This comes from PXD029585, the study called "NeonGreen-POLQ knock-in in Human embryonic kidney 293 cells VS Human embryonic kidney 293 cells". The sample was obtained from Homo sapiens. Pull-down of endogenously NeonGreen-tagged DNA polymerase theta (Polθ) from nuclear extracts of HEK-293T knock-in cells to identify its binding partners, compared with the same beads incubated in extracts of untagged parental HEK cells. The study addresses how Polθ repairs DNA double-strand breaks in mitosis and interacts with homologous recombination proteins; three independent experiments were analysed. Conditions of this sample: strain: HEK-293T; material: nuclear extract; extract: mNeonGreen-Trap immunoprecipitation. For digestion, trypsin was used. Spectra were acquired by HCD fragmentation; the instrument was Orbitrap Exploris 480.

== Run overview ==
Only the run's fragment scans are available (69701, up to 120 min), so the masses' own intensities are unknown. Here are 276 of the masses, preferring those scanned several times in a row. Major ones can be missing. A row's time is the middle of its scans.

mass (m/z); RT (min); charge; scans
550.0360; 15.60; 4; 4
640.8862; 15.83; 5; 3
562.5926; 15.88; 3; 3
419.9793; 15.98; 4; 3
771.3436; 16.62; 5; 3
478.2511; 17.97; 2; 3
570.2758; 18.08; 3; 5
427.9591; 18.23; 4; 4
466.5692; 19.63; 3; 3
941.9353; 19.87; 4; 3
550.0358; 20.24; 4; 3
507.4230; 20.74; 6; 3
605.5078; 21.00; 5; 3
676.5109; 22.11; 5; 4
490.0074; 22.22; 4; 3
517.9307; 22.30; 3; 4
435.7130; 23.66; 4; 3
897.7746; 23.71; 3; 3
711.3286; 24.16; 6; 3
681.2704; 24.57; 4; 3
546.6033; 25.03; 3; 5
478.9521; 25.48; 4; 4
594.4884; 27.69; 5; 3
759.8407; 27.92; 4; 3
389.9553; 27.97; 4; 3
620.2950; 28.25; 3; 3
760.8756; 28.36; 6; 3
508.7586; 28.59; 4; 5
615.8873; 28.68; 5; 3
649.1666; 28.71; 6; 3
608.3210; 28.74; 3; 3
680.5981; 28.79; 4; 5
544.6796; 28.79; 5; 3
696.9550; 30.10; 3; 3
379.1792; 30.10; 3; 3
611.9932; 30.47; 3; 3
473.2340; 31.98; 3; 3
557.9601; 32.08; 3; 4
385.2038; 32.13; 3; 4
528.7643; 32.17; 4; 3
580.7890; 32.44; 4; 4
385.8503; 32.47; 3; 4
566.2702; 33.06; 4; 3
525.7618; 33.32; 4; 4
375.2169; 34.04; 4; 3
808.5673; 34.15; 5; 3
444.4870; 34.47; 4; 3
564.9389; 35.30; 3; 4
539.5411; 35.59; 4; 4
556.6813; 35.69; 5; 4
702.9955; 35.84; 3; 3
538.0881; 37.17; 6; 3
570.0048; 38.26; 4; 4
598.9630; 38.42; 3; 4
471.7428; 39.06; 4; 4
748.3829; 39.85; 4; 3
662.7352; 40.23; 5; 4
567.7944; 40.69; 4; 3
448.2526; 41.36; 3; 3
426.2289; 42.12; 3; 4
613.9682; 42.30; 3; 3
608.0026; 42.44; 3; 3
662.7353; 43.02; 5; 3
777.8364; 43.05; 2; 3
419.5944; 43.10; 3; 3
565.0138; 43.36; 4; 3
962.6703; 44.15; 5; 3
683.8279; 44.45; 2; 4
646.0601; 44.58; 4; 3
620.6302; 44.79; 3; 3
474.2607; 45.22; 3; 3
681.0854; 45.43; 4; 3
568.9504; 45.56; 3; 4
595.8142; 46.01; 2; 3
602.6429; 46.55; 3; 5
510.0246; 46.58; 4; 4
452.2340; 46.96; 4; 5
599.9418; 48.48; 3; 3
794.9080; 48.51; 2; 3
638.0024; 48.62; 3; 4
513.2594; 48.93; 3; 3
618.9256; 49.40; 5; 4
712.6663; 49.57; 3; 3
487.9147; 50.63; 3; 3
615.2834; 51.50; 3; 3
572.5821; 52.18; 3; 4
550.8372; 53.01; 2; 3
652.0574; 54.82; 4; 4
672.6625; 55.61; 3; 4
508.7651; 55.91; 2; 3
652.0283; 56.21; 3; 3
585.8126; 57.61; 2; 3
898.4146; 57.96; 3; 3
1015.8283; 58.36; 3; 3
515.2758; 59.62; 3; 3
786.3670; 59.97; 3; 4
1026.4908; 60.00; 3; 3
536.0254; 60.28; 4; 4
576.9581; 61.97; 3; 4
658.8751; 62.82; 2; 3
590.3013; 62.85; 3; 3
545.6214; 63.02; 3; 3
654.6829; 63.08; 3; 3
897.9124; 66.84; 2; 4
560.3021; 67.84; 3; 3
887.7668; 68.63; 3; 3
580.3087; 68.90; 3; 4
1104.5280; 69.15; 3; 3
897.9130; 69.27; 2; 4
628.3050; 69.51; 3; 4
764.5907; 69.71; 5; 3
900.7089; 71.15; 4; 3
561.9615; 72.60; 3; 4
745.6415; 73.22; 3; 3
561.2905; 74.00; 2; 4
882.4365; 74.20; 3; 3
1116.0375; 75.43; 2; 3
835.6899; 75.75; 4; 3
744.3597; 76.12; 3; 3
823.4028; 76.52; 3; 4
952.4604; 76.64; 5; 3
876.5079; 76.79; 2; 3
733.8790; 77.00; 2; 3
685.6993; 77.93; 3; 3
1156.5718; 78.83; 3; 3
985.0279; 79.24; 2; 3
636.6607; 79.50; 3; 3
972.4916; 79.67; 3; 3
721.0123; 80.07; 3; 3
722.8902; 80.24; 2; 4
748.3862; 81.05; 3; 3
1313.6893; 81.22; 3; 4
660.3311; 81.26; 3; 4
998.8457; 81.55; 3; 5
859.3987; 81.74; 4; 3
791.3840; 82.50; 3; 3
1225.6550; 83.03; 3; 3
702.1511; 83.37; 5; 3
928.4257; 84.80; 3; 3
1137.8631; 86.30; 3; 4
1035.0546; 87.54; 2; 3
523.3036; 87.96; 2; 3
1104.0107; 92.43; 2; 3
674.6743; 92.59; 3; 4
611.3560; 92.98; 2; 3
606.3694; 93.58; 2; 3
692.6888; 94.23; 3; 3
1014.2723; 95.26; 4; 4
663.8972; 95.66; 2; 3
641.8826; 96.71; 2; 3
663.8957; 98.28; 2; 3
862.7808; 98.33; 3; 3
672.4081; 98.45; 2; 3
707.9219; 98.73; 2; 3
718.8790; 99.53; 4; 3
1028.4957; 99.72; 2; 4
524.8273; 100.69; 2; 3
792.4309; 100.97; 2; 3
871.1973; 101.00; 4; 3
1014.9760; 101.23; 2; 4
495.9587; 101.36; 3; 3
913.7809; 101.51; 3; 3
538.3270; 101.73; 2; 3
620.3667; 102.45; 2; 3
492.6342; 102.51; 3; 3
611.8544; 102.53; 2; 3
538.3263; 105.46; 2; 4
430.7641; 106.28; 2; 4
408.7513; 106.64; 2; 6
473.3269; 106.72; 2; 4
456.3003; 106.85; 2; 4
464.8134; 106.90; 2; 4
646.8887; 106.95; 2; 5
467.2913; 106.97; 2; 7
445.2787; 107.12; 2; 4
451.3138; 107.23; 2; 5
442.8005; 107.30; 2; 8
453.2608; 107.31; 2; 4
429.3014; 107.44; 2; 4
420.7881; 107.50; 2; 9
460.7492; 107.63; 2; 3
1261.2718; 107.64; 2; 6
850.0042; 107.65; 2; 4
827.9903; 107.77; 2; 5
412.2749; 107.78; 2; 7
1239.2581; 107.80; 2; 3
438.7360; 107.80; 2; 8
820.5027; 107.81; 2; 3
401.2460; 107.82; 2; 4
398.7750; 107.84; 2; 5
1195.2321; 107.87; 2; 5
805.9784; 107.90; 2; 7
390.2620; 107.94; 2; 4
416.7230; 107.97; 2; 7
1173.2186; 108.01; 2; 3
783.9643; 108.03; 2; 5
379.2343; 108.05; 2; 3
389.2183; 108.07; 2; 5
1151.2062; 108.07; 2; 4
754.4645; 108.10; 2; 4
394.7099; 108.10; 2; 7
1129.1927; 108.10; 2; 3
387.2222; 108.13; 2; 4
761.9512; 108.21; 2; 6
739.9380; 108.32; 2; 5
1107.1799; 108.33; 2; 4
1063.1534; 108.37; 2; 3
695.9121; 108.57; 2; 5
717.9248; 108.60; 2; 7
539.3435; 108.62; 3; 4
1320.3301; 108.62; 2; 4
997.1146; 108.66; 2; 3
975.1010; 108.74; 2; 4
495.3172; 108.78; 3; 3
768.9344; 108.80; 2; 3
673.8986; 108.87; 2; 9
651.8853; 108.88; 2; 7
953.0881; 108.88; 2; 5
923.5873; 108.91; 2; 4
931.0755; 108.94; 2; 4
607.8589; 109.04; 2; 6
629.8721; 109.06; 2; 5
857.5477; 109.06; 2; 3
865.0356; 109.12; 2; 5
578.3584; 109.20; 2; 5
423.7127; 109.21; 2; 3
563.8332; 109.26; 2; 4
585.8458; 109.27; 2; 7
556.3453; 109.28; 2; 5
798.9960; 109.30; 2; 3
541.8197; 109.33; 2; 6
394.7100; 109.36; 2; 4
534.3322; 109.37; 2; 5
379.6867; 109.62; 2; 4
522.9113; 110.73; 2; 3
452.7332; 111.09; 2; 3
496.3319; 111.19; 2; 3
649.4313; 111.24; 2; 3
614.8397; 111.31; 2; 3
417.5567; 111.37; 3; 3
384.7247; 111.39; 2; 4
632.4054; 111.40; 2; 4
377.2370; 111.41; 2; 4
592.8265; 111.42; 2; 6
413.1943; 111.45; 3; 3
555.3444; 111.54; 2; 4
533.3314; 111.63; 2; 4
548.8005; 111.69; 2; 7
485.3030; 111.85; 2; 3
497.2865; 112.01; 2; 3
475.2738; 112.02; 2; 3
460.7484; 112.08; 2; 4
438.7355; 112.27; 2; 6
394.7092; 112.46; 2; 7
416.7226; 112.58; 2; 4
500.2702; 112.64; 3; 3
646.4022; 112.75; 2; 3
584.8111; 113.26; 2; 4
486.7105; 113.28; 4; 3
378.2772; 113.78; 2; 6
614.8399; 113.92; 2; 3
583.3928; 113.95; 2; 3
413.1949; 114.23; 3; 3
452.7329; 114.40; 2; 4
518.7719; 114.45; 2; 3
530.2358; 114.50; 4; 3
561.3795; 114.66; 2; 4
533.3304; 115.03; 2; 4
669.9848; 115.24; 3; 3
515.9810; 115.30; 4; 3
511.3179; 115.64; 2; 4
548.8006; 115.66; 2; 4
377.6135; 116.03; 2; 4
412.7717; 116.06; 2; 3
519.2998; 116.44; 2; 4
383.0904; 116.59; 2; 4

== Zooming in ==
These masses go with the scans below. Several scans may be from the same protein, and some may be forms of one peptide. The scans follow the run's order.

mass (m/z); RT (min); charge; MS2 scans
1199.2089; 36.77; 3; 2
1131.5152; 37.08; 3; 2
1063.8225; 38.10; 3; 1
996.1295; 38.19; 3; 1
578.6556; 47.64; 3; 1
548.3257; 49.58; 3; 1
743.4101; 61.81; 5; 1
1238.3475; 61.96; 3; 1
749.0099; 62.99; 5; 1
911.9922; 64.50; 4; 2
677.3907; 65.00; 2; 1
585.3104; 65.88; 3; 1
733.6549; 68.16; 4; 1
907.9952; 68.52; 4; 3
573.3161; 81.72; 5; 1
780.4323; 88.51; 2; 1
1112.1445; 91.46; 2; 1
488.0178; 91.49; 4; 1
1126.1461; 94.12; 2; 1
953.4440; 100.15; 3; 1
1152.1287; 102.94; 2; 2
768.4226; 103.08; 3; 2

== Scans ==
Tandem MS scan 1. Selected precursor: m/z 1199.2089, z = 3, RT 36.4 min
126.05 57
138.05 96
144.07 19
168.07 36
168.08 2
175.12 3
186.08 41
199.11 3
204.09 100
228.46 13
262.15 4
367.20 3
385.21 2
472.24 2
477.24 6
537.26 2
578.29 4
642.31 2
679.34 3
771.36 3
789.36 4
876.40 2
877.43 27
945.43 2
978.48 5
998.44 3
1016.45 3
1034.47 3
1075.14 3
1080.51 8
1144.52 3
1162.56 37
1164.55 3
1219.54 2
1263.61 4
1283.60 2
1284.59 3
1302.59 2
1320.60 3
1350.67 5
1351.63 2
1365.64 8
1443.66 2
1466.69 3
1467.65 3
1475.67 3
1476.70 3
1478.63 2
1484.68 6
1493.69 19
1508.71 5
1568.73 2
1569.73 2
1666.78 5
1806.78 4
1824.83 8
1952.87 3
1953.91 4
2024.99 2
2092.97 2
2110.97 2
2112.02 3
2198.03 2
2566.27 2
Suggested sequence: TPSVSTSESSAGAGTGTGTSTPSTPTTTSQSR and O-linked sugar of composition HexNAc3 (+609.238 Da), position not fixed by the fragments [0.90]
From: Zinc finger protein 362 (ZNF362, Q5T0B9)
Peak labels: 138.05 is ox HexNAc fragment; 144.07 is ox HexNAc fragment; 168.07 is ox HexNAc-2H2O; 175.12 is y1; 186.08 is ox HexNAc-H2O; 199.11 is b2; 204.09 is ox HexNAc; 262.15 is y2; 367.20 is b4-H2O; 385.21 is b4; 472.24 is b5; 477.24 is y4; 578.29 is y5; 642.31 is b7-H2O; 679.34 is y6; 771.36 is b8-H2O; 789.36 is b8; 876.40 is b9; 877.43 is y8; 945.43 is b10-H2O; 978.48 is y9; 1016.45 is b11-H2O; 1034.47 is b11; 1144.52 is b13-H2O; 1162.56 is y11; 1219.54 is b14; 1263.61 is y12; 1302.59 is b15-H2O; 1320.60 is b15; 1350.67 is y13; 1493.69 is Y0²⁺; 1508.71 is y15; 1666.78 is y17; 1806.78 is b21-H2O; 1824.83 is b21; 2092.97 is y23-H2O; 2110.97 is y23; 2198.03 is y24

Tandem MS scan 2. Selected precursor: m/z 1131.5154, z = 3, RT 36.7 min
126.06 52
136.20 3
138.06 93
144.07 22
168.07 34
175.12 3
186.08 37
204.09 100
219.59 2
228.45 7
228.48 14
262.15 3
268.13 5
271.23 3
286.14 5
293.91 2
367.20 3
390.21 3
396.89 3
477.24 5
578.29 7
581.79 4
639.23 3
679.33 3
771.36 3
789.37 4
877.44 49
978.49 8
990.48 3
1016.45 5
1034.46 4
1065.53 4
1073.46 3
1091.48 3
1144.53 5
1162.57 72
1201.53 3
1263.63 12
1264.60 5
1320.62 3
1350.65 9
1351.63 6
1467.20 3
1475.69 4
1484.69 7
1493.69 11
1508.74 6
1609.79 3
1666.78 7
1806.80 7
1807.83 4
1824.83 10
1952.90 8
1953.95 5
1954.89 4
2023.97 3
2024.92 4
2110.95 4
Suggested sequence: TPSVSTSESSAGAGTGTGTSTPSTPTTTSQSR and O-linked sugar of composition HexNAc2 (+406.159 Da), position not fixed by the fragments [0.90]
From: Zinc finger protein 362 (ZNF362, Q5T0B9)
Peak labels: 138.06 is ox HexNAc fragment; 144.07 is ox HexNAc fragment; 168.07 is ox HexNAc-2H2O; 175.12 is y1; 186.08 is ox HexNAc-H2O; 204.09 is ox HexNAc; 262.15 is y2; 268.13 is b3-H2O; 286.14 is b3; 367.20 is b4-H2O; 390.21 is y3; 477.24 is y4; 578.29 is y5; 581.79 is y11²⁺; 679.33 is y6; 771.36 is b8-H2O; 789.37 is b8; 877.44 is y8; 978.49 is y9; 1016.45 is b11-H2O; 1034.46 is b11; 1065.53 is y10; 1073.46 is b12-H2O; 1091.48 is b12; 1144.53 is b13-H2O; 1162.57 is y11; 1201.53 is b14-H2O; 1263.63 is y12; 1350.65 is y13; 1493.69 is Y0²⁺; 1508.74 is y15; 1609.79 is y16; 1666.78 is y17; 1806.80 is b21-H2O; 1807.83 is y19-NH3; 1824.83 is b21; 1952.90 is y21; 2023.97 is y22; 2110.95 is y23

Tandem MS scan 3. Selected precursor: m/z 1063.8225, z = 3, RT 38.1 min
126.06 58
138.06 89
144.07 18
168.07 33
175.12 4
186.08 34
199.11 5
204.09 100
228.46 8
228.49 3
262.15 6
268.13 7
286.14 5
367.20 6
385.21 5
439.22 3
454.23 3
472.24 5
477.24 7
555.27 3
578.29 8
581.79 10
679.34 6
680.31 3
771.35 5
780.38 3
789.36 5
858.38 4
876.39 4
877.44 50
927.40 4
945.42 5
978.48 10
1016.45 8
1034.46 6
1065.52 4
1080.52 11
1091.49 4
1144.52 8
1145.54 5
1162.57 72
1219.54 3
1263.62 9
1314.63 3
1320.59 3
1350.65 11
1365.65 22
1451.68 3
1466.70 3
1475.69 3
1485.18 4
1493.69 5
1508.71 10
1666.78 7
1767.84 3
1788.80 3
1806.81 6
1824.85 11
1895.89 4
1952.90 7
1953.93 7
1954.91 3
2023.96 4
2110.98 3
Suggested sequence: TPSVSTSESSAGAGTGTGTSTPSTPTTTSQSR + O-linked sugar of composition HexNAc1 (+203.079 Da) (site open) [0.90]
From: Zinc finger protein 362 (ZNF362, Q5T0B9)
Peak labels: 138.06 is ox HexNAc fragment; 144.07 is ox HexNAc fragment; 168.07 is ox HexNAc-2H2O; 175.12 is y1; 186.08 is ox HexNAc-H2O; 199.11 is b2; 204.09 is ox HexNAc; 262.15 is y2; 268.13 is b3-H2O; 286.14 is b3; 367.20 is b4-H2O; 385.21 is b4; 439.22 is y8²⁺; 454.23 is b5-H2O; 472.24 is b5; 477.24 is y4; 555.27 is b6-H2O; 578.29 is y5; 581.79 is y11²⁺; 679.34 is y6; 771.35 is b8-H2O; 780.38 is y7; 789.36 is b8; 858.38 is b9-H2O; 876.39 is b9; 877.44 is y8; 945.42 is b10-H2O; 978.48 is y9; 1016.45 is b11-H2O; 1034.46 is b11; 1065.52 is y10; 1091.49 is b12; 1144.52 is b13-H2O; 1145.54 is y11-NH3; 1162.57 is y11; 1219.54 is b14; 1263.62 is y12; 1320.59 is b15; 1350.65 is y13; 1451.68 is y14; 1493.69 is Y0²⁺; 1508.71 is y15; 1666.78 is y17; 1767.84 is y18; 1806.81 is b21-H2O; 1824.85 is y19; 1895.89 is y20; 1952.90 is y21; 2023.96 is y22; 2110.98 is y23

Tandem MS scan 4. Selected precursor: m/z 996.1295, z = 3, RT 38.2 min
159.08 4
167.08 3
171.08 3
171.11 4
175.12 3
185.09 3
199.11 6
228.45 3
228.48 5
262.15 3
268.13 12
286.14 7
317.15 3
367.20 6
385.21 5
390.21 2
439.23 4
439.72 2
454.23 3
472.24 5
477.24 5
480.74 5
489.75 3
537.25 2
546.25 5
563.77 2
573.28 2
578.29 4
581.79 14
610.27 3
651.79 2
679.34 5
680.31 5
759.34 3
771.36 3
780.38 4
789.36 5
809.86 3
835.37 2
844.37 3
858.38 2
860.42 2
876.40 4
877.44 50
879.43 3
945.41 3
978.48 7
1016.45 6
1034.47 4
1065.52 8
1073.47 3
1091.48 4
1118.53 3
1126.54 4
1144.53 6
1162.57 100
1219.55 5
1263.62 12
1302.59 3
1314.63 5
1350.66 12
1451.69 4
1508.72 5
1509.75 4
Suggested sequence: TPSVSTSESSAGAGTGTGTSTPSTPTTTSQSR [0.99]
From: Zinc finger protein 362 (ZNF362, Q5T0B9)
Peak labels: 159.08 is int. SA; 167.08 is int. PS-H2O; 171.11 is a2; 175.12 is y1; 185.09 is int. PS; 199.11 is b2; 262.15 is y2; 268.13 is b3-H2O; 286.14 is b3; 317.15 is int. TSQ; 367.20 is b4-H2O; 385.21 is b4; 390.21 is y3; 439.23 is y8²⁺; 454.23 is b5-H2O; 472.24 is b5; 477.24 is y4; 480.74 is y9-H2O²⁺; 489.75 is y9²⁺; 573.28 is b6; 578.29 is y5; 581.79 is y11²⁺; 679.34 is y6; 771.36 is b8-H2O; 780.38 is y7; 789.36 is b8; 858.38 is b9-H2O; 860.42 is y8-NH3; 876.40 is b9; 877.44 is y8; 945.41 is b10-H2O; 978.48 is y9; 1016.45 is b11-H2O; 1034.47 is b11; 1065.52 is y10; 1073.47 is b12-H2O; 1091.48 is b12; 1162.57 is y11; 1219.55 is b14; 1263.62 is y12; 1302.59 is b15-H2O; 1350.66 is y13; 1451.69 is y14; 1508.72 is y15

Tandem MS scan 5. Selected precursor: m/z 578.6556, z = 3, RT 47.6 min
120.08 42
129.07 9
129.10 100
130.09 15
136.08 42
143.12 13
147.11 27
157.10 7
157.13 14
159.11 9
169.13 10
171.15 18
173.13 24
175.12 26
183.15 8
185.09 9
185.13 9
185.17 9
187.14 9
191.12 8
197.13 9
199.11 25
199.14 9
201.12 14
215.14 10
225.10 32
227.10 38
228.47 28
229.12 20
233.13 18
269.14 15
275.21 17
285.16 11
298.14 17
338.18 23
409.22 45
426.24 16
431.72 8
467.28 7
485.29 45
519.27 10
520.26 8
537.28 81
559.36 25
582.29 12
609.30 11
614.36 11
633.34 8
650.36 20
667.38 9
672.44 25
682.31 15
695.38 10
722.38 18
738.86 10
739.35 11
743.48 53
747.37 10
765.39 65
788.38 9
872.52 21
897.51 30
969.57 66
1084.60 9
Suggested sequence: HSIAQLDPEALGNIKK [0.99]
From: Borealin (CDCA8, Q53HL2)
Peak labels: 129.10 is y1-H2O; 130.09 is y1-NH3; 147.11 is y1; 157.13 is int. IA-CO; 173.13 is int. SI-CO; 185.13 is int. IA; 199.11 is int. PE-CO; 201.12 is int. SI; 225.10 is b2; 227.10 is int. PE; 229.12 is int. LD; 269.14 is b5²⁺; 275.21 is y2; 285.16 is int. LGN; 298.14 is int. PEA; 338.18 is b3; 409.22 is b4; 431.72 is b8²⁺; 485.29 is y9²⁺; 519.27 is b5-H2O; 537.28 is b5; 559.36 is y5; 582.29 is int. PEALGN; 633.34 is b6-NH3; 650.36 is b6; 672.44 is y6; 743.48 is y7; 747.37 is b7-H2O; 765.39 is b7; 872.52 is y8; 969.57 is y9; 1084.60 is y10

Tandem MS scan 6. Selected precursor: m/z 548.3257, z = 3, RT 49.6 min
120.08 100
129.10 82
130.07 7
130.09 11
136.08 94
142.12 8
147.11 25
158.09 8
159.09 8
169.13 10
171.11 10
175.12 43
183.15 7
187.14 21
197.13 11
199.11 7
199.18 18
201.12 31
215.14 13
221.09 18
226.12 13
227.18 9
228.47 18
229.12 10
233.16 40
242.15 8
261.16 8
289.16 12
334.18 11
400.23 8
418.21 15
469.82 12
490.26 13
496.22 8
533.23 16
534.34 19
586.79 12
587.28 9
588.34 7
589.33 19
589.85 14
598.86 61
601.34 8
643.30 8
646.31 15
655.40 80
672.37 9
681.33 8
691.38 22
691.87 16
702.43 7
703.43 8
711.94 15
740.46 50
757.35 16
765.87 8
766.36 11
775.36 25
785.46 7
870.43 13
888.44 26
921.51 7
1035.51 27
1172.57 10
Suggested sequence: YGIIEEVVIKRPAR [0.99]
From: Putative RNA-binding protein 15B (RBM15B, Q8NDT2)
Peak labels: 136.08 is imm Y; 158.09 is y1-NH3; 175.12 is y1; 221.09 is b2; 334.18 is b3; 469.82 is y8²⁺; 534.34 is y9²⁺; 598.86 is y10²⁺; 655.40 is y11²⁺; 703.43 is y12-NH3²⁺; 711.94 is y12²⁺; 740.46 is y13²⁺

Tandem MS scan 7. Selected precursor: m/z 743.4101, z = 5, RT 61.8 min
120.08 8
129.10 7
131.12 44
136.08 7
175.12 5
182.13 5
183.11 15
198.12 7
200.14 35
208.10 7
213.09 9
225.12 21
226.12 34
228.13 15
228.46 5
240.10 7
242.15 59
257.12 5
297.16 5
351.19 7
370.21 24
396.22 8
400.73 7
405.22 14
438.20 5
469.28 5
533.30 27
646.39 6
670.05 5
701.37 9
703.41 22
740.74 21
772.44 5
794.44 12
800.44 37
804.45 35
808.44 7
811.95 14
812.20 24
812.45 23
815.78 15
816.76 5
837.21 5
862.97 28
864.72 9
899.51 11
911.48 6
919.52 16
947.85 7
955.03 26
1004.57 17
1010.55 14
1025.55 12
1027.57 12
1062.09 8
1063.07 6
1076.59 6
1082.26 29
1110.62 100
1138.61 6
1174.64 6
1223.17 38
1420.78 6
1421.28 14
Suggested sequence: LQQVPGLHPQAVPQPDVALHARPATSTVTGLGLSTR [0.99]
From: Zinc finger protein 362 (ZNF362, Q5T0B9)
Peak labels: 175.12 is y1; 198.12 is int. PQ-CO; 200.14 is int. QV-CO; 213.09 is int. PD; 225.12 is b2-NH3; 226.12 is int. PQ; 228.13 is int. QV; 242.15 is b2; 257.12 is int. QQ; 297.16 is int. PQA; 370.21 is b3; 396.22 is int. PQAV; 405.22 is int. PGLH; 438.20 is int. PQPD; 469.28 is b4; 533.30 is y5; 646.39 is y6; 670.05 is y20³⁺; 703.41 is y7; 740.74 is y22³⁺; 794.44 is y16²⁺; 804.45 is y8; 815.78 is y24³⁺; 862.97 is y17²⁺; 919.52 is y18²⁺; 955.03 is y19²⁺; 1004.57 is y10; 1062.09 is y21²⁺; 1082.26 is y32³⁺; 1110.62 is y22²⁺; 1174.64 is y23²⁺; 1223.17 is y24²⁺; 1420.78 is y28²⁺; 1421.28 is y28²⁺+i

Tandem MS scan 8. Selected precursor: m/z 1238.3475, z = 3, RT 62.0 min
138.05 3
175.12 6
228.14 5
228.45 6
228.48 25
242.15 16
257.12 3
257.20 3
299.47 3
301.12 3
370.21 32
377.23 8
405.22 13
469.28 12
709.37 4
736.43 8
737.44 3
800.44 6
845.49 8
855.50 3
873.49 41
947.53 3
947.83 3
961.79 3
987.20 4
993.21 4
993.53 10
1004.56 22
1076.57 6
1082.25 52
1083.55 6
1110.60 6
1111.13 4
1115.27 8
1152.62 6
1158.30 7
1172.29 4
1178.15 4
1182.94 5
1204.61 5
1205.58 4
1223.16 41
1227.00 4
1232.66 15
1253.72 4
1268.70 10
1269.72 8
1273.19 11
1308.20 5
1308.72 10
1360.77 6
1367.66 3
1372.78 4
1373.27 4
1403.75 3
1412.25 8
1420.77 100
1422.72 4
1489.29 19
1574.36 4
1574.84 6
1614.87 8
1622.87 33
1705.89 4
Same neutral mass as scan 7, at another charge and at about the same time. The peaks in common include scan 7's b2, b3, b4, y1, y10, y22²⁺, y24²⁺ and y28²⁺.
Suggested sequence: LQQVPGLHPQAVPQPDVALHARPATSTVTGLGLSTR [0.90]
From: Zinc finger protein 362 (ZNF362, Q5T0B9)
Peak labels: 175.12 is y1; 242.15 is b2; 257.12 is int. QQ; 370.21 is b3; 405.22 is int. PGLH; 469.28 is b4; 736.43 is b7; 845.49 is a8; 855.50 is b8-H2O; 873.49 is b8; 1004.56 is y10; 1110.60 is y22²⁺; 1115.27 is y33³⁺; 1152.62 is b11-NH3; 1223.16 is y24²⁺; 1232.66 is prec-NH3³⁺; 1268.70 is b12; 1308.20 is y26²⁺; 1308.72 is y26²⁺+i; 1412.25 is y28-NH3²⁺; 1420.77 is y28²⁺; 1489.29 is y29²⁺; 1574.36 is y31²⁺; 1622.87 is y32²⁺; 1705.89 is b16

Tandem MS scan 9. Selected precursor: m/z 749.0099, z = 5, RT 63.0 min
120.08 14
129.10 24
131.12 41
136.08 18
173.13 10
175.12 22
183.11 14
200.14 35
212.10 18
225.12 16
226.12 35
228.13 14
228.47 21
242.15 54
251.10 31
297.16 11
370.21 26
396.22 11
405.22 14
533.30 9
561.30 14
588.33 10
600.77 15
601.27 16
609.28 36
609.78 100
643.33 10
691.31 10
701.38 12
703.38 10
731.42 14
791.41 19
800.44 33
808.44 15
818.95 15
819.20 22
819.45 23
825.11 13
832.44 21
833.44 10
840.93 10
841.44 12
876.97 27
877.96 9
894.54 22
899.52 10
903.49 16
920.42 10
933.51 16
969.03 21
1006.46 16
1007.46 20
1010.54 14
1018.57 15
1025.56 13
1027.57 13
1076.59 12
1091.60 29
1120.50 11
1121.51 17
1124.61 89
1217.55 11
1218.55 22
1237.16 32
Suggested sequence: LQQVPGLHPQAVPQPDVALHARPATSTVTGLGLS[Formyl]TR [0.25]; else LQQVPGLHPQAVPQPDVALHARPATSTVTGLGLST[Formyl]R [0.10]
From: Zinc finger protein 362 (ZNF362, Q5T0B9), if the peptide is right
Peak labels for the leading candidate: 175.12 is y1; 225.12 is b2-NH3; 228.13 is int. GLG; 242.15 is b2; 297.16 is int. PQA; 370.21 is b3; 396.22 is int. PQAV; 405.22 is int. PGLH; 561.30 is y5; 808.44 is y16²⁺; 825.11 is y24³⁺; 832.44 is y8; 876.97 is y17²⁺; 933.51 is y18²⁺; 969.03 is y19²⁺; 1018.57 is y20²⁺; 1091.60 is y32³⁺; 1124.61 is y22²⁺; 1237.16 is y24²⁺

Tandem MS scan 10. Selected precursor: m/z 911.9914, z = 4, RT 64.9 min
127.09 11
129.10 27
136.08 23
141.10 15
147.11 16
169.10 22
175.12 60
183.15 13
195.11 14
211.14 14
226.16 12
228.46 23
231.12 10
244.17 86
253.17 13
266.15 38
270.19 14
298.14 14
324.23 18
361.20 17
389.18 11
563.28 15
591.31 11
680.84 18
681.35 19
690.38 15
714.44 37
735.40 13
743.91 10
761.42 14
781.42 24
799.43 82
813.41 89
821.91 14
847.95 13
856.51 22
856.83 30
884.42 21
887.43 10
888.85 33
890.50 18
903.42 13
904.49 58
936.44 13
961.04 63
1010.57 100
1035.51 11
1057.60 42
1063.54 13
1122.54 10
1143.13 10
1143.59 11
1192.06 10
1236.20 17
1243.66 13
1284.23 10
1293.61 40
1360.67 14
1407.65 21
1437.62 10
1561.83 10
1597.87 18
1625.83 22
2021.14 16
Suggested sequence: IRPPHLPPTSASSQQPLLVPPAPAESSQAVM[Oxidation]SLPK [0.90]
From: Zinc finger protein 362 (ZNF362, Q5T0B9)
Peak labels: 127.09 is b2-NH3²⁺; 129.10 is y1-H2O; 141.10 is int. PA-CO; 147.11 is y1; 169.10 is int. PA; 175.12 is b3-H2O²⁺; 183.15 is int. LP-CO; 195.11 is int. PP; 211.14 is int. LP; 226.16 is y2-H2O; 244.17 is y2; 253.17 is b2-NH3; 266.15 is int. PPA; 270.19 is b2; 298.14 is int. PAE; 324.23 is int. PLL; 563.28 is int. PPAPAE; 591.31 is y5; 680.84 is y13²⁺; 681.35 is y13²⁺+i; 690.38 is y6; 714.44 is b6; 735.40 is b14²⁺; 761.42 is y7; 781.42 is y16-CH4SO²⁺; 799.43 is b15²⁺; 813.41 is y16²⁺; 847.95 is b16²⁺; 890.50 is b26³⁺; 904.49 is b17²⁺; 961.04 is b18²⁺; 1010.57 is b19²⁺; 1063.54 is y10; 1143.13 is b22²⁺; 1360.67 is y13; 1561.83 is y16-CH4SO; 1597.87 is b15; 1625.83 is y16

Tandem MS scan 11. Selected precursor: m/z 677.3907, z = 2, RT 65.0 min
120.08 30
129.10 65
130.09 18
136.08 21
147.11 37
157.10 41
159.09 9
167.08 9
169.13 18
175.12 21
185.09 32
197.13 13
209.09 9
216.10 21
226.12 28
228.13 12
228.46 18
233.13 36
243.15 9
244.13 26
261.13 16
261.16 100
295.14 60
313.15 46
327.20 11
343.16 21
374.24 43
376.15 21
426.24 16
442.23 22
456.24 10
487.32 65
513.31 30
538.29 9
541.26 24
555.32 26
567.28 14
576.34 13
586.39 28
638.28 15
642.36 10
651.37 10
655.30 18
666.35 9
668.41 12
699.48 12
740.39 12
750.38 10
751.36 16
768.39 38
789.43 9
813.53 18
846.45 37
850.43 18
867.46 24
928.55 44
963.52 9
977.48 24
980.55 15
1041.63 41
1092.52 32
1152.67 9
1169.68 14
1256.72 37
Suggested sequence: PSQLDNLVLINK [0.99]
From: Zinc finger protein 362 (ZNF362, Q5T0B9)
Peak labels: 129.10 is y1-H2O; 130.09 is y1-NH3; 147.11 is y1; 157.10 is a2; 167.08 is b2-H2O; 185.09 is b2; 216.10 is int. SQ; 228.13 is int. NL; 243.15 is y2-H2O; 244.13 is y2-NH3; 261.16 is y2; 295.14 is b3-H2O; 313.15 is b3; 327.20 is int. NLV; 343.16 is int. LDN; 374.24 is y3; 426.24 is b4; 442.23 is int. DNLV; 456.24 is int. LDNL; 487.32 is y4; 541.26 is b5; 576.34 is y10-H2O²⁺; 586.39 is y5; 638.28 is b6-NH3; 699.48 is y6; 740.39 is a7; 750.38 is b7-H2O; 751.36 is b7-NH3; 768.39 is b7; 813.53 is y7; 850.43 is b8-NH3; 867.46 is b8; 928.55 is y8; 963.52 is b9-NH3; 980.55 is b9; 1041.63 is y9; 1152.67 is y10-NH3; 1169.68 is y10; 1256.72 is y11

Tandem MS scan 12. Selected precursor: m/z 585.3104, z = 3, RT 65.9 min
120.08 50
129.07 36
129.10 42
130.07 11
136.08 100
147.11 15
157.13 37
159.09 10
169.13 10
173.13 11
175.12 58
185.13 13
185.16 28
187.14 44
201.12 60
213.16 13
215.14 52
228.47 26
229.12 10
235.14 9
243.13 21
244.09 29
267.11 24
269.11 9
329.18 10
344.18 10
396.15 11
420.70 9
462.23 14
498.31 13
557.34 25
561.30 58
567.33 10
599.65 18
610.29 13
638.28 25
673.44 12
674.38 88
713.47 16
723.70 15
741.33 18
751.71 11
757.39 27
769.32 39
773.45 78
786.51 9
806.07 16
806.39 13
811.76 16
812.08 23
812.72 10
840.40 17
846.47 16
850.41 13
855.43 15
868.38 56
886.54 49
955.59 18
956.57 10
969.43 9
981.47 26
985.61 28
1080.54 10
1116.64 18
Suggested sequence: LEEEHMVIVIVRDTA [0.99]
From: Putative RNA-binding protein 15B (RBM15B, Q8NDT2)
Peak labels: 215.14 is a2; 243.13 is b2; 329.18 is y6-NH3²⁺; 344.18 is a3; 396.15 is int. EEH; 462.23 is y4; 561.30 is y5; 638.28 is b5; 674.38 is y6; 741.33 is a6; 769.32 is b6; 773.45 is y7; 868.38 is b7; 886.54 is y8; 981.47 is b8; 985.61 is y9; 1080.54 is b9; 1116.64 is y10

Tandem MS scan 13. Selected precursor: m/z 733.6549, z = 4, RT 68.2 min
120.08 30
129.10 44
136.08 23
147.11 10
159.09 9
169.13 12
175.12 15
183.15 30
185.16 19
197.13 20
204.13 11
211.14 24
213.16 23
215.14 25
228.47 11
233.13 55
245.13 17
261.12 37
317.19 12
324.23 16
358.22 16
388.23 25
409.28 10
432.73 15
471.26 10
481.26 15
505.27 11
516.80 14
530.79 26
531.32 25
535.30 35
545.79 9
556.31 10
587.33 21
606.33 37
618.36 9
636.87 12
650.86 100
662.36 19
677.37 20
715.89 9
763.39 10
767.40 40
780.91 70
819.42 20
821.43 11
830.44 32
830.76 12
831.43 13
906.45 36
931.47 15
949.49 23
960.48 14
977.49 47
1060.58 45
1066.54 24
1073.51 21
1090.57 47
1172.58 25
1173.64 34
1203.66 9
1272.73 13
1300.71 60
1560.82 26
Suggested sequence: IKAENPGGPPVLVVPYPILASGETAKEGK [0.90]
From: Zinc finger protein 362 (ZNF362, Q5T0B9)
Peak labels: 129.10 is y1-H2O; 136.08 is imm Y; 147.11 is y1; 169.13 is int. PV-CO; 183.15 is int. PI-CO; 185.16 is int. VL-CO; 197.13 is int. PV; 204.13 is y2; 211.14 is int. PI; 213.16 is int. VL; 233.13 is int. PY-CO; 261.12 is int. PY; 324.23 is int. PIL; 409.28 is int. PVLV; 432.73 is b9²⁺; 471.26 is int. PYPI; 481.26 is b10²⁺; 505.27 is int. PGGPPV; 530.79 is b11²⁺; 545.79 is y11²⁺; 556.31 is b5; 587.33 is b12²⁺; 636.87 is b13²⁺; 650.86 is y13²⁺; 767.40 is b8; 780.91 is y15²⁺; 819.42 is y8; 830.44 is y16²⁺; 906.45 is y9; 977.49 is y10; 1060.58 is b11; 1090.57 is y11; 1203.66 is y12; 1272.73 is b13; 1300.71 is y13; 1560.82 is y15

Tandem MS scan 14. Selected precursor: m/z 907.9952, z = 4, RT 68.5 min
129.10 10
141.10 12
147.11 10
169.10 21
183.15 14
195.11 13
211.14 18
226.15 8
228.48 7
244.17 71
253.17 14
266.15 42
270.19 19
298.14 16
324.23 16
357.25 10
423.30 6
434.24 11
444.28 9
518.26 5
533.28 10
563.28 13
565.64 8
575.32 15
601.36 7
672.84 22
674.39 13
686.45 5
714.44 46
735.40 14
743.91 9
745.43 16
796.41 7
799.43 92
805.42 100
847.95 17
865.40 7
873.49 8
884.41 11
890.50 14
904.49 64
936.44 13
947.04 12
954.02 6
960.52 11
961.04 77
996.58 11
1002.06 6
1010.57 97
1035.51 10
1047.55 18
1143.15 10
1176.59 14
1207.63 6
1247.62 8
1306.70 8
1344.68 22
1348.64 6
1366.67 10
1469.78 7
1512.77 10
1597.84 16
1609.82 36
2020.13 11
Compared with scan 10, this peptide measures about 15.98 Da lighter. The peaks in common include that scan's b15²⁺, b16²⁺, b17²⁺, b18²⁺, b19²⁺, b22²⁺, y1 and y2. Moved by the same mass: that scan's y5 to 575.32, y6 to 674.39, y7 to 745.43, y10 to 1047.55, y13 to 1344.68.
Suggested sequence: IRPPHLPPTSASSQQPLLVPPAPAESSQAVMSLPK [0.99]
From: Zinc finger protein 362 (ZNF362, Q5T0B9)
Peak labels: 129.10 is y1-H2O; 141.10 is int. PA-CO; 147.11 is y1; 169.10 is int. PA; 183.15 is int. LP-CO; 195.11 is int. PP; 211.14 is int. LP; 226.15 is y2-H2O; 244.17 is y2; 253.17 is b2-NH3; 266.15 is int. PPA; 270.19 is b2; 298.14 is int. PAE; 324.23 is int. PLL; 357.25 is y3; 423.30 is int. PLLV; 434.24 is int. PPAPA; 444.28 is y4; 533.28 is b15³⁺; 563.28 is int. PPAPAE; 565.64 is b16³⁺; 575.32 is y5; 601.36 is b5; 672.84 is y13²⁺; 674.39 is y6; 686.45 is a6; 714.44 is b6; 735.40 is b14²⁺; 745.43 is y7; 796.41 is y16-H2O²⁺; 799.43 is b15²⁺; 805.42 is y16²⁺; 847.95 is b16²⁺; 873.49 is y8; 904.49 is b17²⁺; 960.52 is y9; 961.04 is b18²⁺; 1002.06 is b19-NH3²⁺; 1010.57 is b19²⁺; 1047.55 is y10; 1143.15 is b22²⁺; 1176.59 is y11; 1247.62 is y12; 1344.68 is y13; 1469.78 is b14; 1512.77 is y15; 1597.84 is b15; 1609.82 is y16; 2020.13 is b19

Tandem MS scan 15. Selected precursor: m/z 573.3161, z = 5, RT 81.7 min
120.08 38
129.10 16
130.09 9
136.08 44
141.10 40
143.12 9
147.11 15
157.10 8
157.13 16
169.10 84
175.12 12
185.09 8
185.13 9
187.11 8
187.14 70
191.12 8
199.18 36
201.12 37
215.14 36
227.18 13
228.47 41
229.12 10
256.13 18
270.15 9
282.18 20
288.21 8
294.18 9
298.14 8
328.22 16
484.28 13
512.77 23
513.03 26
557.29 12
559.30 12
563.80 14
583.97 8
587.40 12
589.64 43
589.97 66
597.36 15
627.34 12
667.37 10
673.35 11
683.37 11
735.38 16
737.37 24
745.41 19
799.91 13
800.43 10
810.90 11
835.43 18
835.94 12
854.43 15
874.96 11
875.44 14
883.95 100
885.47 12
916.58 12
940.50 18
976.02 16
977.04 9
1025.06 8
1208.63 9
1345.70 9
Suggested sequence: TLLISSLSPALPAEHLEDRLFHQFK [0.99]
From: Putative RNA-binding protein 15B (RBM15B, Q8NDT2)
Peak labels: 120.08 is imm F; 129.10 is y1-H2O; 130.09 is y1-NH3; 147.11 is y1; 187.14 is a2; 215.14 is b2; 256.13 is int. SPA; 282.18 is int. PAL; 294.18 is y2; 298.14 is int. PAE; 328.22 is b3; 557.29 is y13³⁺; 559.30 is y4; 589.64 is y14³⁺; 589.97 is y14³⁺+i; 597.36 is b6-H2O; 627.34 is y15³⁺; 683.37 is y17³⁺; 735.38 is y11²⁺; 799.91 is y12²⁺; 835.43 is y13²⁺; 874.96 is y14-H2O²⁺; 875.44 is y14-NH3²⁺; 883.95 is y14²⁺; 940.50 is y15²⁺; 976.02 is y16²⁺

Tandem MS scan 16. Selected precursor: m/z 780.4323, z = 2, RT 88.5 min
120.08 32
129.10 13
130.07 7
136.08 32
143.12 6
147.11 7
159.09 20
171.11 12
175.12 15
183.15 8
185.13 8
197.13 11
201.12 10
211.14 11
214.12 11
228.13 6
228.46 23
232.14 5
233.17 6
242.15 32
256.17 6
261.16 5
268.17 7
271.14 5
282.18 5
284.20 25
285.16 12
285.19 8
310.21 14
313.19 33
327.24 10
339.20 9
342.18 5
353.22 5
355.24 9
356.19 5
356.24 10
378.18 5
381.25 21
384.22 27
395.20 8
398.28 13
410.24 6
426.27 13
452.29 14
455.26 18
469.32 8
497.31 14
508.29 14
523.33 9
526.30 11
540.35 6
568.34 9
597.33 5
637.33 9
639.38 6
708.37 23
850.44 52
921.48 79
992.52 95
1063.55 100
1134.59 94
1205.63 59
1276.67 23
Suggested sequence: LGLAAAAAAAAAELYGR [0.99]
From: Zinc finger protein ZIC 5 (ZIC5, Q96T25)
Peak labels: 136.08 is imm Y; 143.12 is a2; 171.11 is b2; 175.12 is y1; 185.13 is int. LA; 214.12 is int. AAA; 232.14 is y2; 242.15 is int. GLA; 256.17 is int. LAA; 284.20 is b3; 285.16 is int. AAAA; 313.19 is int. GLAA; 355.24 is b4; 378.18 is y3-NH3; 395.20 is y3; 426.27 is b5; 497.31 is b6; 508.29 is y4; 568.34 is b7; 637.33 is y5; 639.38 is b8; 708.37 is y6; 850.44 is y8; 921.48 is y9; 992.52 is y10; 1063.55 is y11; 1134.59 is y12; 1205.63 is y13; 1276.67 is y14

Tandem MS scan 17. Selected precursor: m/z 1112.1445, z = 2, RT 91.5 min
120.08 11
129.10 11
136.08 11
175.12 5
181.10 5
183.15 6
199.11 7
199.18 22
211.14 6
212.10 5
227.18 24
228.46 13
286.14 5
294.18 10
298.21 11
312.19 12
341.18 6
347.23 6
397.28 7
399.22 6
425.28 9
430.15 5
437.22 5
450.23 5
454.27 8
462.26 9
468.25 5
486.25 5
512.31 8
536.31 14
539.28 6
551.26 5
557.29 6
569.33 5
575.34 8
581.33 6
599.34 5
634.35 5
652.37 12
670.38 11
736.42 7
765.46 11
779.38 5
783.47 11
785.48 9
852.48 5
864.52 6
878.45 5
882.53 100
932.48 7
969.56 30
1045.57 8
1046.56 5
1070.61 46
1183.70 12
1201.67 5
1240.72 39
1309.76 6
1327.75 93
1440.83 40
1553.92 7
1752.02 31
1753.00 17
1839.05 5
Suggested sequence: LIASSPTLISGITSPPLLDSIK [0.99]
From: Zinc finger protein 362 (ZNF362, Q5T0B9)
Peak labels: 129.10 is y1-H2O; 181.10 is int. PT-H2O; 183.15 is int. PL-CO; 199.11 is int. PT; 199.18 is a2; 211.14 is int. PL; 227.18 is b2; 286.14 is int. SPT; 294.18 is int. PTL-H2O; 298.21 is b3; 312.19 is int. PTL; 347.23 is y3; 399.22 is int. SPTL; 425.28 is int. PTLI; 454.27 is b5-H2O; 462.26 is y4; 512.31 is int. PTLIS; 536.31 is int. PPLLD; 569.33 is b6; 575.34 is y5; 652.37 is b7-H2O; 670.38 is b7; 783.47 is b8; 785.48 is y7; 864.52 is y8-H2O; 882.53 is y8; 969.56 is y9; 1070.61 is y10; 1183.70 is y11; 1240.72 is y12; 1327.75 is y13; 1440.83 is y14; 1553.92 is y15; 1752.02 is y17; 1839.05 is y18

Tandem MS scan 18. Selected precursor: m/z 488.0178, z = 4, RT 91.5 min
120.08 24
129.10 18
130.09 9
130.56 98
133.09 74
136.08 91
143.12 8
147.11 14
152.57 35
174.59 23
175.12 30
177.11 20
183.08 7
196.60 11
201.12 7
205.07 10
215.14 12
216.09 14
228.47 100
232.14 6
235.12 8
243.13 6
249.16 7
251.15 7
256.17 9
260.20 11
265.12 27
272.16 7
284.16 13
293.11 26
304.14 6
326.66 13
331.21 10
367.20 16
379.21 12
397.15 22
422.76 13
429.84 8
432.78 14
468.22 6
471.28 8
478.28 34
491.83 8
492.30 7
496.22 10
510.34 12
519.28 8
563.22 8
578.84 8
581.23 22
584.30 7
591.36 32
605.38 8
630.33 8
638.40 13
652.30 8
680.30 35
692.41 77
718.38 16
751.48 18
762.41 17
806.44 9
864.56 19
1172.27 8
Suggested sequence: SPHSGDVLYELLQHILK [0.99]
From: Transcription factor ETV6 (ETV6, P41212)
Peak labels: 129.10 is y1-H2O; 130.09 is y1-NH3; 136.08 is imm Y; 147.11 is y1; 152.57 is b3-H2O²⁺; 260.20 is y2; 304.14 is b3-H2O; 379.21 is int. LQH; 397.15 is int. HSGD; 432.78 is y7²⁺; 492.30 is int. LLQH; 510.34 is y4; 563.22 is b6-H2O; 578.84 is y9²⁺; 581.23 is b6; 638.40 is y5; 652.30 is a7; 680.30 is b7; 751.48 is y6; 864.56 is y7

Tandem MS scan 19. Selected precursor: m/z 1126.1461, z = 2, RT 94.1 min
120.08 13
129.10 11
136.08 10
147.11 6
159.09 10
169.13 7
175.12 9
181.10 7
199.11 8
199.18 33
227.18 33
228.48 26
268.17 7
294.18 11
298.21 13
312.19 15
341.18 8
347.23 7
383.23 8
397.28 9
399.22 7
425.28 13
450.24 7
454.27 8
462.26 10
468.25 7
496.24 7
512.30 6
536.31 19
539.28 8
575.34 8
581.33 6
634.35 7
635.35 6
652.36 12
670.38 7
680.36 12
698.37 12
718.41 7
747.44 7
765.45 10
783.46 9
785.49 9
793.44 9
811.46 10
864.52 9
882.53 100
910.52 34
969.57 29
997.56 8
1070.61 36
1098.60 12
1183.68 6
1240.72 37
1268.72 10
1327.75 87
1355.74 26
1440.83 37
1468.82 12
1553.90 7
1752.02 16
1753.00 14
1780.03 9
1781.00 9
Suggested sequence: LIASSPT[Formyl]LISGITSPPLLDSIK [0.30]; else LIAS[Formyl]SPTLISGITSPPLLDSIK [0.30]; else LIASS[Formyl]PTLISGITSPPLLDSIK [0.30]
From: Zinc finger protein 362 (ZNF362, Q5T0B9)
Peak labels for the leading candidate: 129.10 is y1-H2O; 147.11 is y1; 199.18 is a2; 227.18 is b2; 298.21 is b3; 347.23 is y3; 399.22 is int. ITSP; 454.27 is b5-H2O; 462.26 is y4; 536.31 is int. PPLLD; 575.34 is y5; 670.38 is a7; 680.36 is b7-H2O; 698.37 is b7; 783.46 is a8; 785.49 is y7; 793.44 is b8-H2O; 811.46 is b8; 864.52 is y8-H2O; 882.53 is y8; 969.57 is y9; 1070.61 is y10; 1183.68 is y11; 1240.72 is y12; 1327.75 is y13; 1440.83 is y14; 1553.90 is y15; 1780.03 is y17

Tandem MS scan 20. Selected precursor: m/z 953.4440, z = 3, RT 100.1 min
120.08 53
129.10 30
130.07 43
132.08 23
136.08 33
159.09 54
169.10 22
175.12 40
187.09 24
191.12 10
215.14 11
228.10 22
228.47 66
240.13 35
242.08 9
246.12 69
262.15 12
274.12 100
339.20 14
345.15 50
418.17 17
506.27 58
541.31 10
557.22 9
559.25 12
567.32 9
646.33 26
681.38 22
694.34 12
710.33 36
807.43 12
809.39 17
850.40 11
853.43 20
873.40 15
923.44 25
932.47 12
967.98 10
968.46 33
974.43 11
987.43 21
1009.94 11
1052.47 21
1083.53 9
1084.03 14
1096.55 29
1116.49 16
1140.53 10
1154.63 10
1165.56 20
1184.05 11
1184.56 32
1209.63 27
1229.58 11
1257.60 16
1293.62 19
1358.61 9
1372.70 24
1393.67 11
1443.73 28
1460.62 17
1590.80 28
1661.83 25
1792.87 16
Suggested sequence: SWAFSDTEAAMAFAYLKDGDVMLYR [0.99]
From: tRNA (34-2'-O)-methyltransferase regulator WDR6 (WDR6, Q9NNW5)
Peak labels: 120.08 is imm F; 136.08 is imm Y; 159.09 is imm W; 175.12 is y1; 246.12 is a2; 274.12 is b2; 345.15 is b3; 681.38 is y5; 853.43 is y7; 923.44 is y16-H2O²⁺; 932.47 is y16²⁺; 967.98 is y17²⁺; 968.46 is y8; 1096.55 is y9; 1140.53 is y20²⁺; 1184.05 is y21²⁺; 1209.63 is y10; 1257.60 is y22²⁺; 1372.70 is y11; 1443.73 is y12; 1590.80 is y13; 1661.83 is y14; 1792.87 is y15
Probably mixed in: GSDWLGDQDAIHYMTEQAPAAVVELENYGM[Oxidation]PFSR, charge 4, m/z 954.18; its peaks: 262.15 is y2; 506.27 is y4; 559.25 is b5; 710.33 is y6; 873.40 is y7; 987.43 is y8; 1358.61 is y11

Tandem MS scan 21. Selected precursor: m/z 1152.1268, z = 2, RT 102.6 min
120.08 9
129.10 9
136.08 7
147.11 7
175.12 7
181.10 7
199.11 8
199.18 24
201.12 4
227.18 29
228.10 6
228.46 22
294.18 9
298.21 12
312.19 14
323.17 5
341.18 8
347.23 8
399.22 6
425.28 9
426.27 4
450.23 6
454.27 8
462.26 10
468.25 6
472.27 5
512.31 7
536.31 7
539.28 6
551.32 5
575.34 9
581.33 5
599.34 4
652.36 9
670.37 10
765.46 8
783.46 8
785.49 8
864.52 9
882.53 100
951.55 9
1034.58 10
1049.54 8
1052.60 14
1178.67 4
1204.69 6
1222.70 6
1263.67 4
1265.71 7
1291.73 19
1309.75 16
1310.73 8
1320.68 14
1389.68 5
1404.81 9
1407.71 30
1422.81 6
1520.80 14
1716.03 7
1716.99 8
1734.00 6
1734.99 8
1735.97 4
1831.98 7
Compared with scan 17, this peptide measures about 79.96 Da heavier. Shared peaks include that scan's b3, b7, b8, y3, y4, y5, y7 and y8. Moved by the same mass: that scan's y9 to 1049.54, y11 to 1263.67, y12 to 1320.68, y13 to 1407.71, y14 to 1520.80.
Suggested sequence: LIASSPTLISGITS[Phospho]PPLLDSIK [0.99]
From: Zinc finger protein 362 (ZNF362, Q5T0B9)
Peak labels: 129.10 is y1-H2O; 147.11 is y1; 181.10 is int. PT-H2O; 199.11 is int. PT; 199.18 is a2; 201.12 is int. IS; 227.18 is b2; 294.18 is int. PTL-H2O; 298.21 is b3; 312.19 is int. PTL; 347.23 is y3; 399.22 is int. SPTL; 425.28 is int. PTLI; 454.27 is b5-H2O; 462.26 is y4; 472.27 is b5; 512.31 is int. PTLIS; 536.31 is int. PPLLD; 551.32 is b6-H2O; 575.34 is y5; 652.36 is b7-H2O; 670.37 is b7; 765.46 is b8-H2O; 783.46 is b8; 785.49 is y7; 864.52 is y8-H2O; 882.53 is y8; 951.55 is y9-H3PO4; 1049.54 is y9; 1052.60 is y10-H3PO4; 1222.70 is y12-H3PO4; 1263.67 is y11; 1309.75 is y13-H3PO4; 1320.68 is y12; 1407.71 is y13; 1422.81 is y14-H3PO4; 1520.80 is y14; 1734.00 is y17-H3PO4; 1734.99 is y17-H3PO4+i; 1831.98 is y17

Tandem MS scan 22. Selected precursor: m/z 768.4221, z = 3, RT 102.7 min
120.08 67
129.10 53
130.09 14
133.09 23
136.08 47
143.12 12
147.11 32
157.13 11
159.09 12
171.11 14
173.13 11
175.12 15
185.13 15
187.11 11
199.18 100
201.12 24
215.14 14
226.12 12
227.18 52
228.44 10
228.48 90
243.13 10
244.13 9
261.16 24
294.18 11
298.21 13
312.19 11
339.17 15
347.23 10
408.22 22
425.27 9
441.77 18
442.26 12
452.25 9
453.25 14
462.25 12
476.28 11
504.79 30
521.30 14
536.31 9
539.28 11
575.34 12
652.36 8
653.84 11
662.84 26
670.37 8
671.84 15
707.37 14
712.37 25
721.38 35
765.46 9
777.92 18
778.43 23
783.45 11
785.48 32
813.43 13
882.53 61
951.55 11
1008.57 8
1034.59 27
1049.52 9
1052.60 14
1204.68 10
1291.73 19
Same neutral mass as scan 21, in a different charge state and at about the same time. The peaks in common include scan 21's b7, b8, y1, y3, y4, y5, y7 and y8.
Suggested sequence: LIASSPTLISGITS[Phospho]PPLLDSIK [0.99]
From: Zinc finger protein 362 (ZNF362, Q5T0B9)
Peak labels: 129.10 is y1-H2O; 130.09 is y1-NH3; 147.11 is y1; 199.18 is a2; 227.18 is b2; 294.18 is int. PTL-H2O; 298.21 is b3; 312.19 is int. PTL; 347.23 is y3; 425.27 is int. PTLI; 441.77 is y8²⁺; 462.25 is y4; 476.28 is y9-H3PO4²⁺; 536.31 is int. PPLLD; 575.34 is y5; 652.36 is b7-H2O; 670.37 is b7; 765.46 is b8-H2O; 783.45 is b8; 785.48 is y7; 882.53 is y8; 951.55 is y9-H3PO4; 1049.52 is y9; 1052.60 is y10-H3PO4

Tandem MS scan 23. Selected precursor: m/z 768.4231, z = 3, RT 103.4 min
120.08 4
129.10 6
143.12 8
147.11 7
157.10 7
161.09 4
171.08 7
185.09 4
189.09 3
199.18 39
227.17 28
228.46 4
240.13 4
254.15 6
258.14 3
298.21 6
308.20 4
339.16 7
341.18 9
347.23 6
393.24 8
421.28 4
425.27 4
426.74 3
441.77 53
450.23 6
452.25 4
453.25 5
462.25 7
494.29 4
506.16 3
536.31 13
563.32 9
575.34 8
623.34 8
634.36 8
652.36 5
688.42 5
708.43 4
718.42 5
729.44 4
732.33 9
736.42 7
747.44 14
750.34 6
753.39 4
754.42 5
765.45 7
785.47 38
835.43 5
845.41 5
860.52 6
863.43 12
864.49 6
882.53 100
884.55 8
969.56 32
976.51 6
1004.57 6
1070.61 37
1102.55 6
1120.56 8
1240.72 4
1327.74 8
Same precursor as scan 22. A modification may sit on another residue here, which would move the fragments between the two sites. Recurring here: scan 22's b3, y1, y3, y4, y5, y7, y8 and y8²⁺.
Suggested sequence: LIASS[Phospho]PTLISGITSPPLLDSIK [0.80]; else LIAS[Phospho]SPTLISGITSPPLLDSIK [0.20]
From: Zinc finger protein 362 (ZNF362, Q5T0B9)
Peak labels for the leading candidate: 129.10 is y1-H2O; 147.11 is y1; 157.10 is int. SP-CO; 161.09 is int. TS-CO; 171.08 is int. TS-H2O; 185.09 is int. SP; 189.09 is int. TS; 199.18 is a2; 227.17 is b2; 240.13 is int. ISG-H2O; 258.14 is int. ISG; 298.21 is b3; 308.20 is int. PPL; 347.23 is y3; 393.24 is y7²⁺; 421.28 is int. PPLL; 425.27 is int. PTLI; 441.77 is y8²⁺; 462.25 is y4; 536.31 is int. PPLLD; 575.34 is y5; 623.34 is int. PPLLDS; 652.36 is b7-H3PO4; 688.42 is y6; 732.33 is b7-H2O; 750.34 is b7; 765.45 is b8-H3PO4; 785.47 is y7; 835.43 is a8; 845.41 is b8-H2O; 863.43 is b8; 882.53 is y8; 969.56 is y9; 976.51 is b9; 1070.61 is y10; 1102.55 is b11-H2O; 1120.56 is b11; 1240.72 is y12; 1327.74 is y13

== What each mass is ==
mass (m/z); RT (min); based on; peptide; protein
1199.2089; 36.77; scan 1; TPSVSTSESSAGAGTGTGTSTPSTPTTTSQSR plus O-linked sugar of composition HexNAc3 (+609.238 Da), site not determined; ZNF362
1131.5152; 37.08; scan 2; TPSVSTSESSAGAGTGTGTSTPSTPTTTSQSR with O-linked sugar of composition HexNAc2 (+406.159 Da); the site is not settled; ZNF362
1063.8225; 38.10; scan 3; TPSVSTSESSAGAGTGTGTSTPSTPTTTSQSR with O-linked sugar of composition HexNAc1 (+203.079 Da) (unlocalised); ZNF362
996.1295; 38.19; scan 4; TPSVSTSESSAGAGTGTGTSTPSTPTTTSQSR; ZNF362
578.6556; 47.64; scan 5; HSIAQLDPEALGNIKK; CDCA8
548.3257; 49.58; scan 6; YGIIEEVVIKRPAR; RBM15B
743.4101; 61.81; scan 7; LQQVPGLHPQAVPQPDVALHARPATSTVTGLGLSTR; ZNF362
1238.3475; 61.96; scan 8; LQQVPGLHPQAVPQPDVALHARPATSTVTGLGLSTR; ZNF362
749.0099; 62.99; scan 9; LQQVPGLHPQAVPQPDVALHARPATSTVTGLGLS[Formyl]TR (only a guess); ZNF362, if the peptide is right
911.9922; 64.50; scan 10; IRPPHLPPTSASSQQPLLVPPAPAESSQAVM[Oxidation]SLPK; ZNF362
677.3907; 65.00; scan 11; PSQLDNLVLINK; ZNF362
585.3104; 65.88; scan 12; LEEEHMVIVIVRDTA; RBM15B
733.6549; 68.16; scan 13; IKAENPGGPPVLVVPYPILASGETAKEGK; ZNF362
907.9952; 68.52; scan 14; IRPPHLPPTSASSQQPLLVPPAPAESSQAVMSLPK; ZNF362
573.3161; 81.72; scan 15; TLLISSLSPALPAEHLEDRLFHQFK; RBM15B
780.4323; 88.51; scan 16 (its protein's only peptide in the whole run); LGLAAAAAAAAAELYGR; ZIC5 (rests on one peptide)
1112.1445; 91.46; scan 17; LIASSPTLISGITSPPLLDSIK; ZNF362
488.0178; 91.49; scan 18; SPHSGDVLYELLQHILK; ETV6
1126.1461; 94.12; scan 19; LIASSPT[Formyl]LISGITSPPLLDSIK (site uncertain); ZNF362
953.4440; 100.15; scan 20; SWAFSDTEAAMAFAYLKDGDVMLYR; WDR6
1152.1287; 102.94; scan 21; LIASSPTLISGITS[Phospho]PPLLDSIK; ZNF362
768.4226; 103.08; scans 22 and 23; LIASSPTLISGITS[Phospho]PPLLDSIK; ZNF362

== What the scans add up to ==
- Scans 1, 2, 3, 4, 7, 8, 10, 11, 13, 14, 17, 19, 21, 22 and 23: 6 peptides of Zinc finger protein 362 (ZNF362, Q5T0B9). These scans cover residues 32-43, 53-177 and 197-225 of its 420 residues. Scan 9 may belong here too.
- Scans 6, 12 and 15: 3 peptides of Putative RNA-binding protein 15B (RBM15B, Q8NDT2). These scans cover residues 140-164, 360-373 and 876-890 of its 890 residues.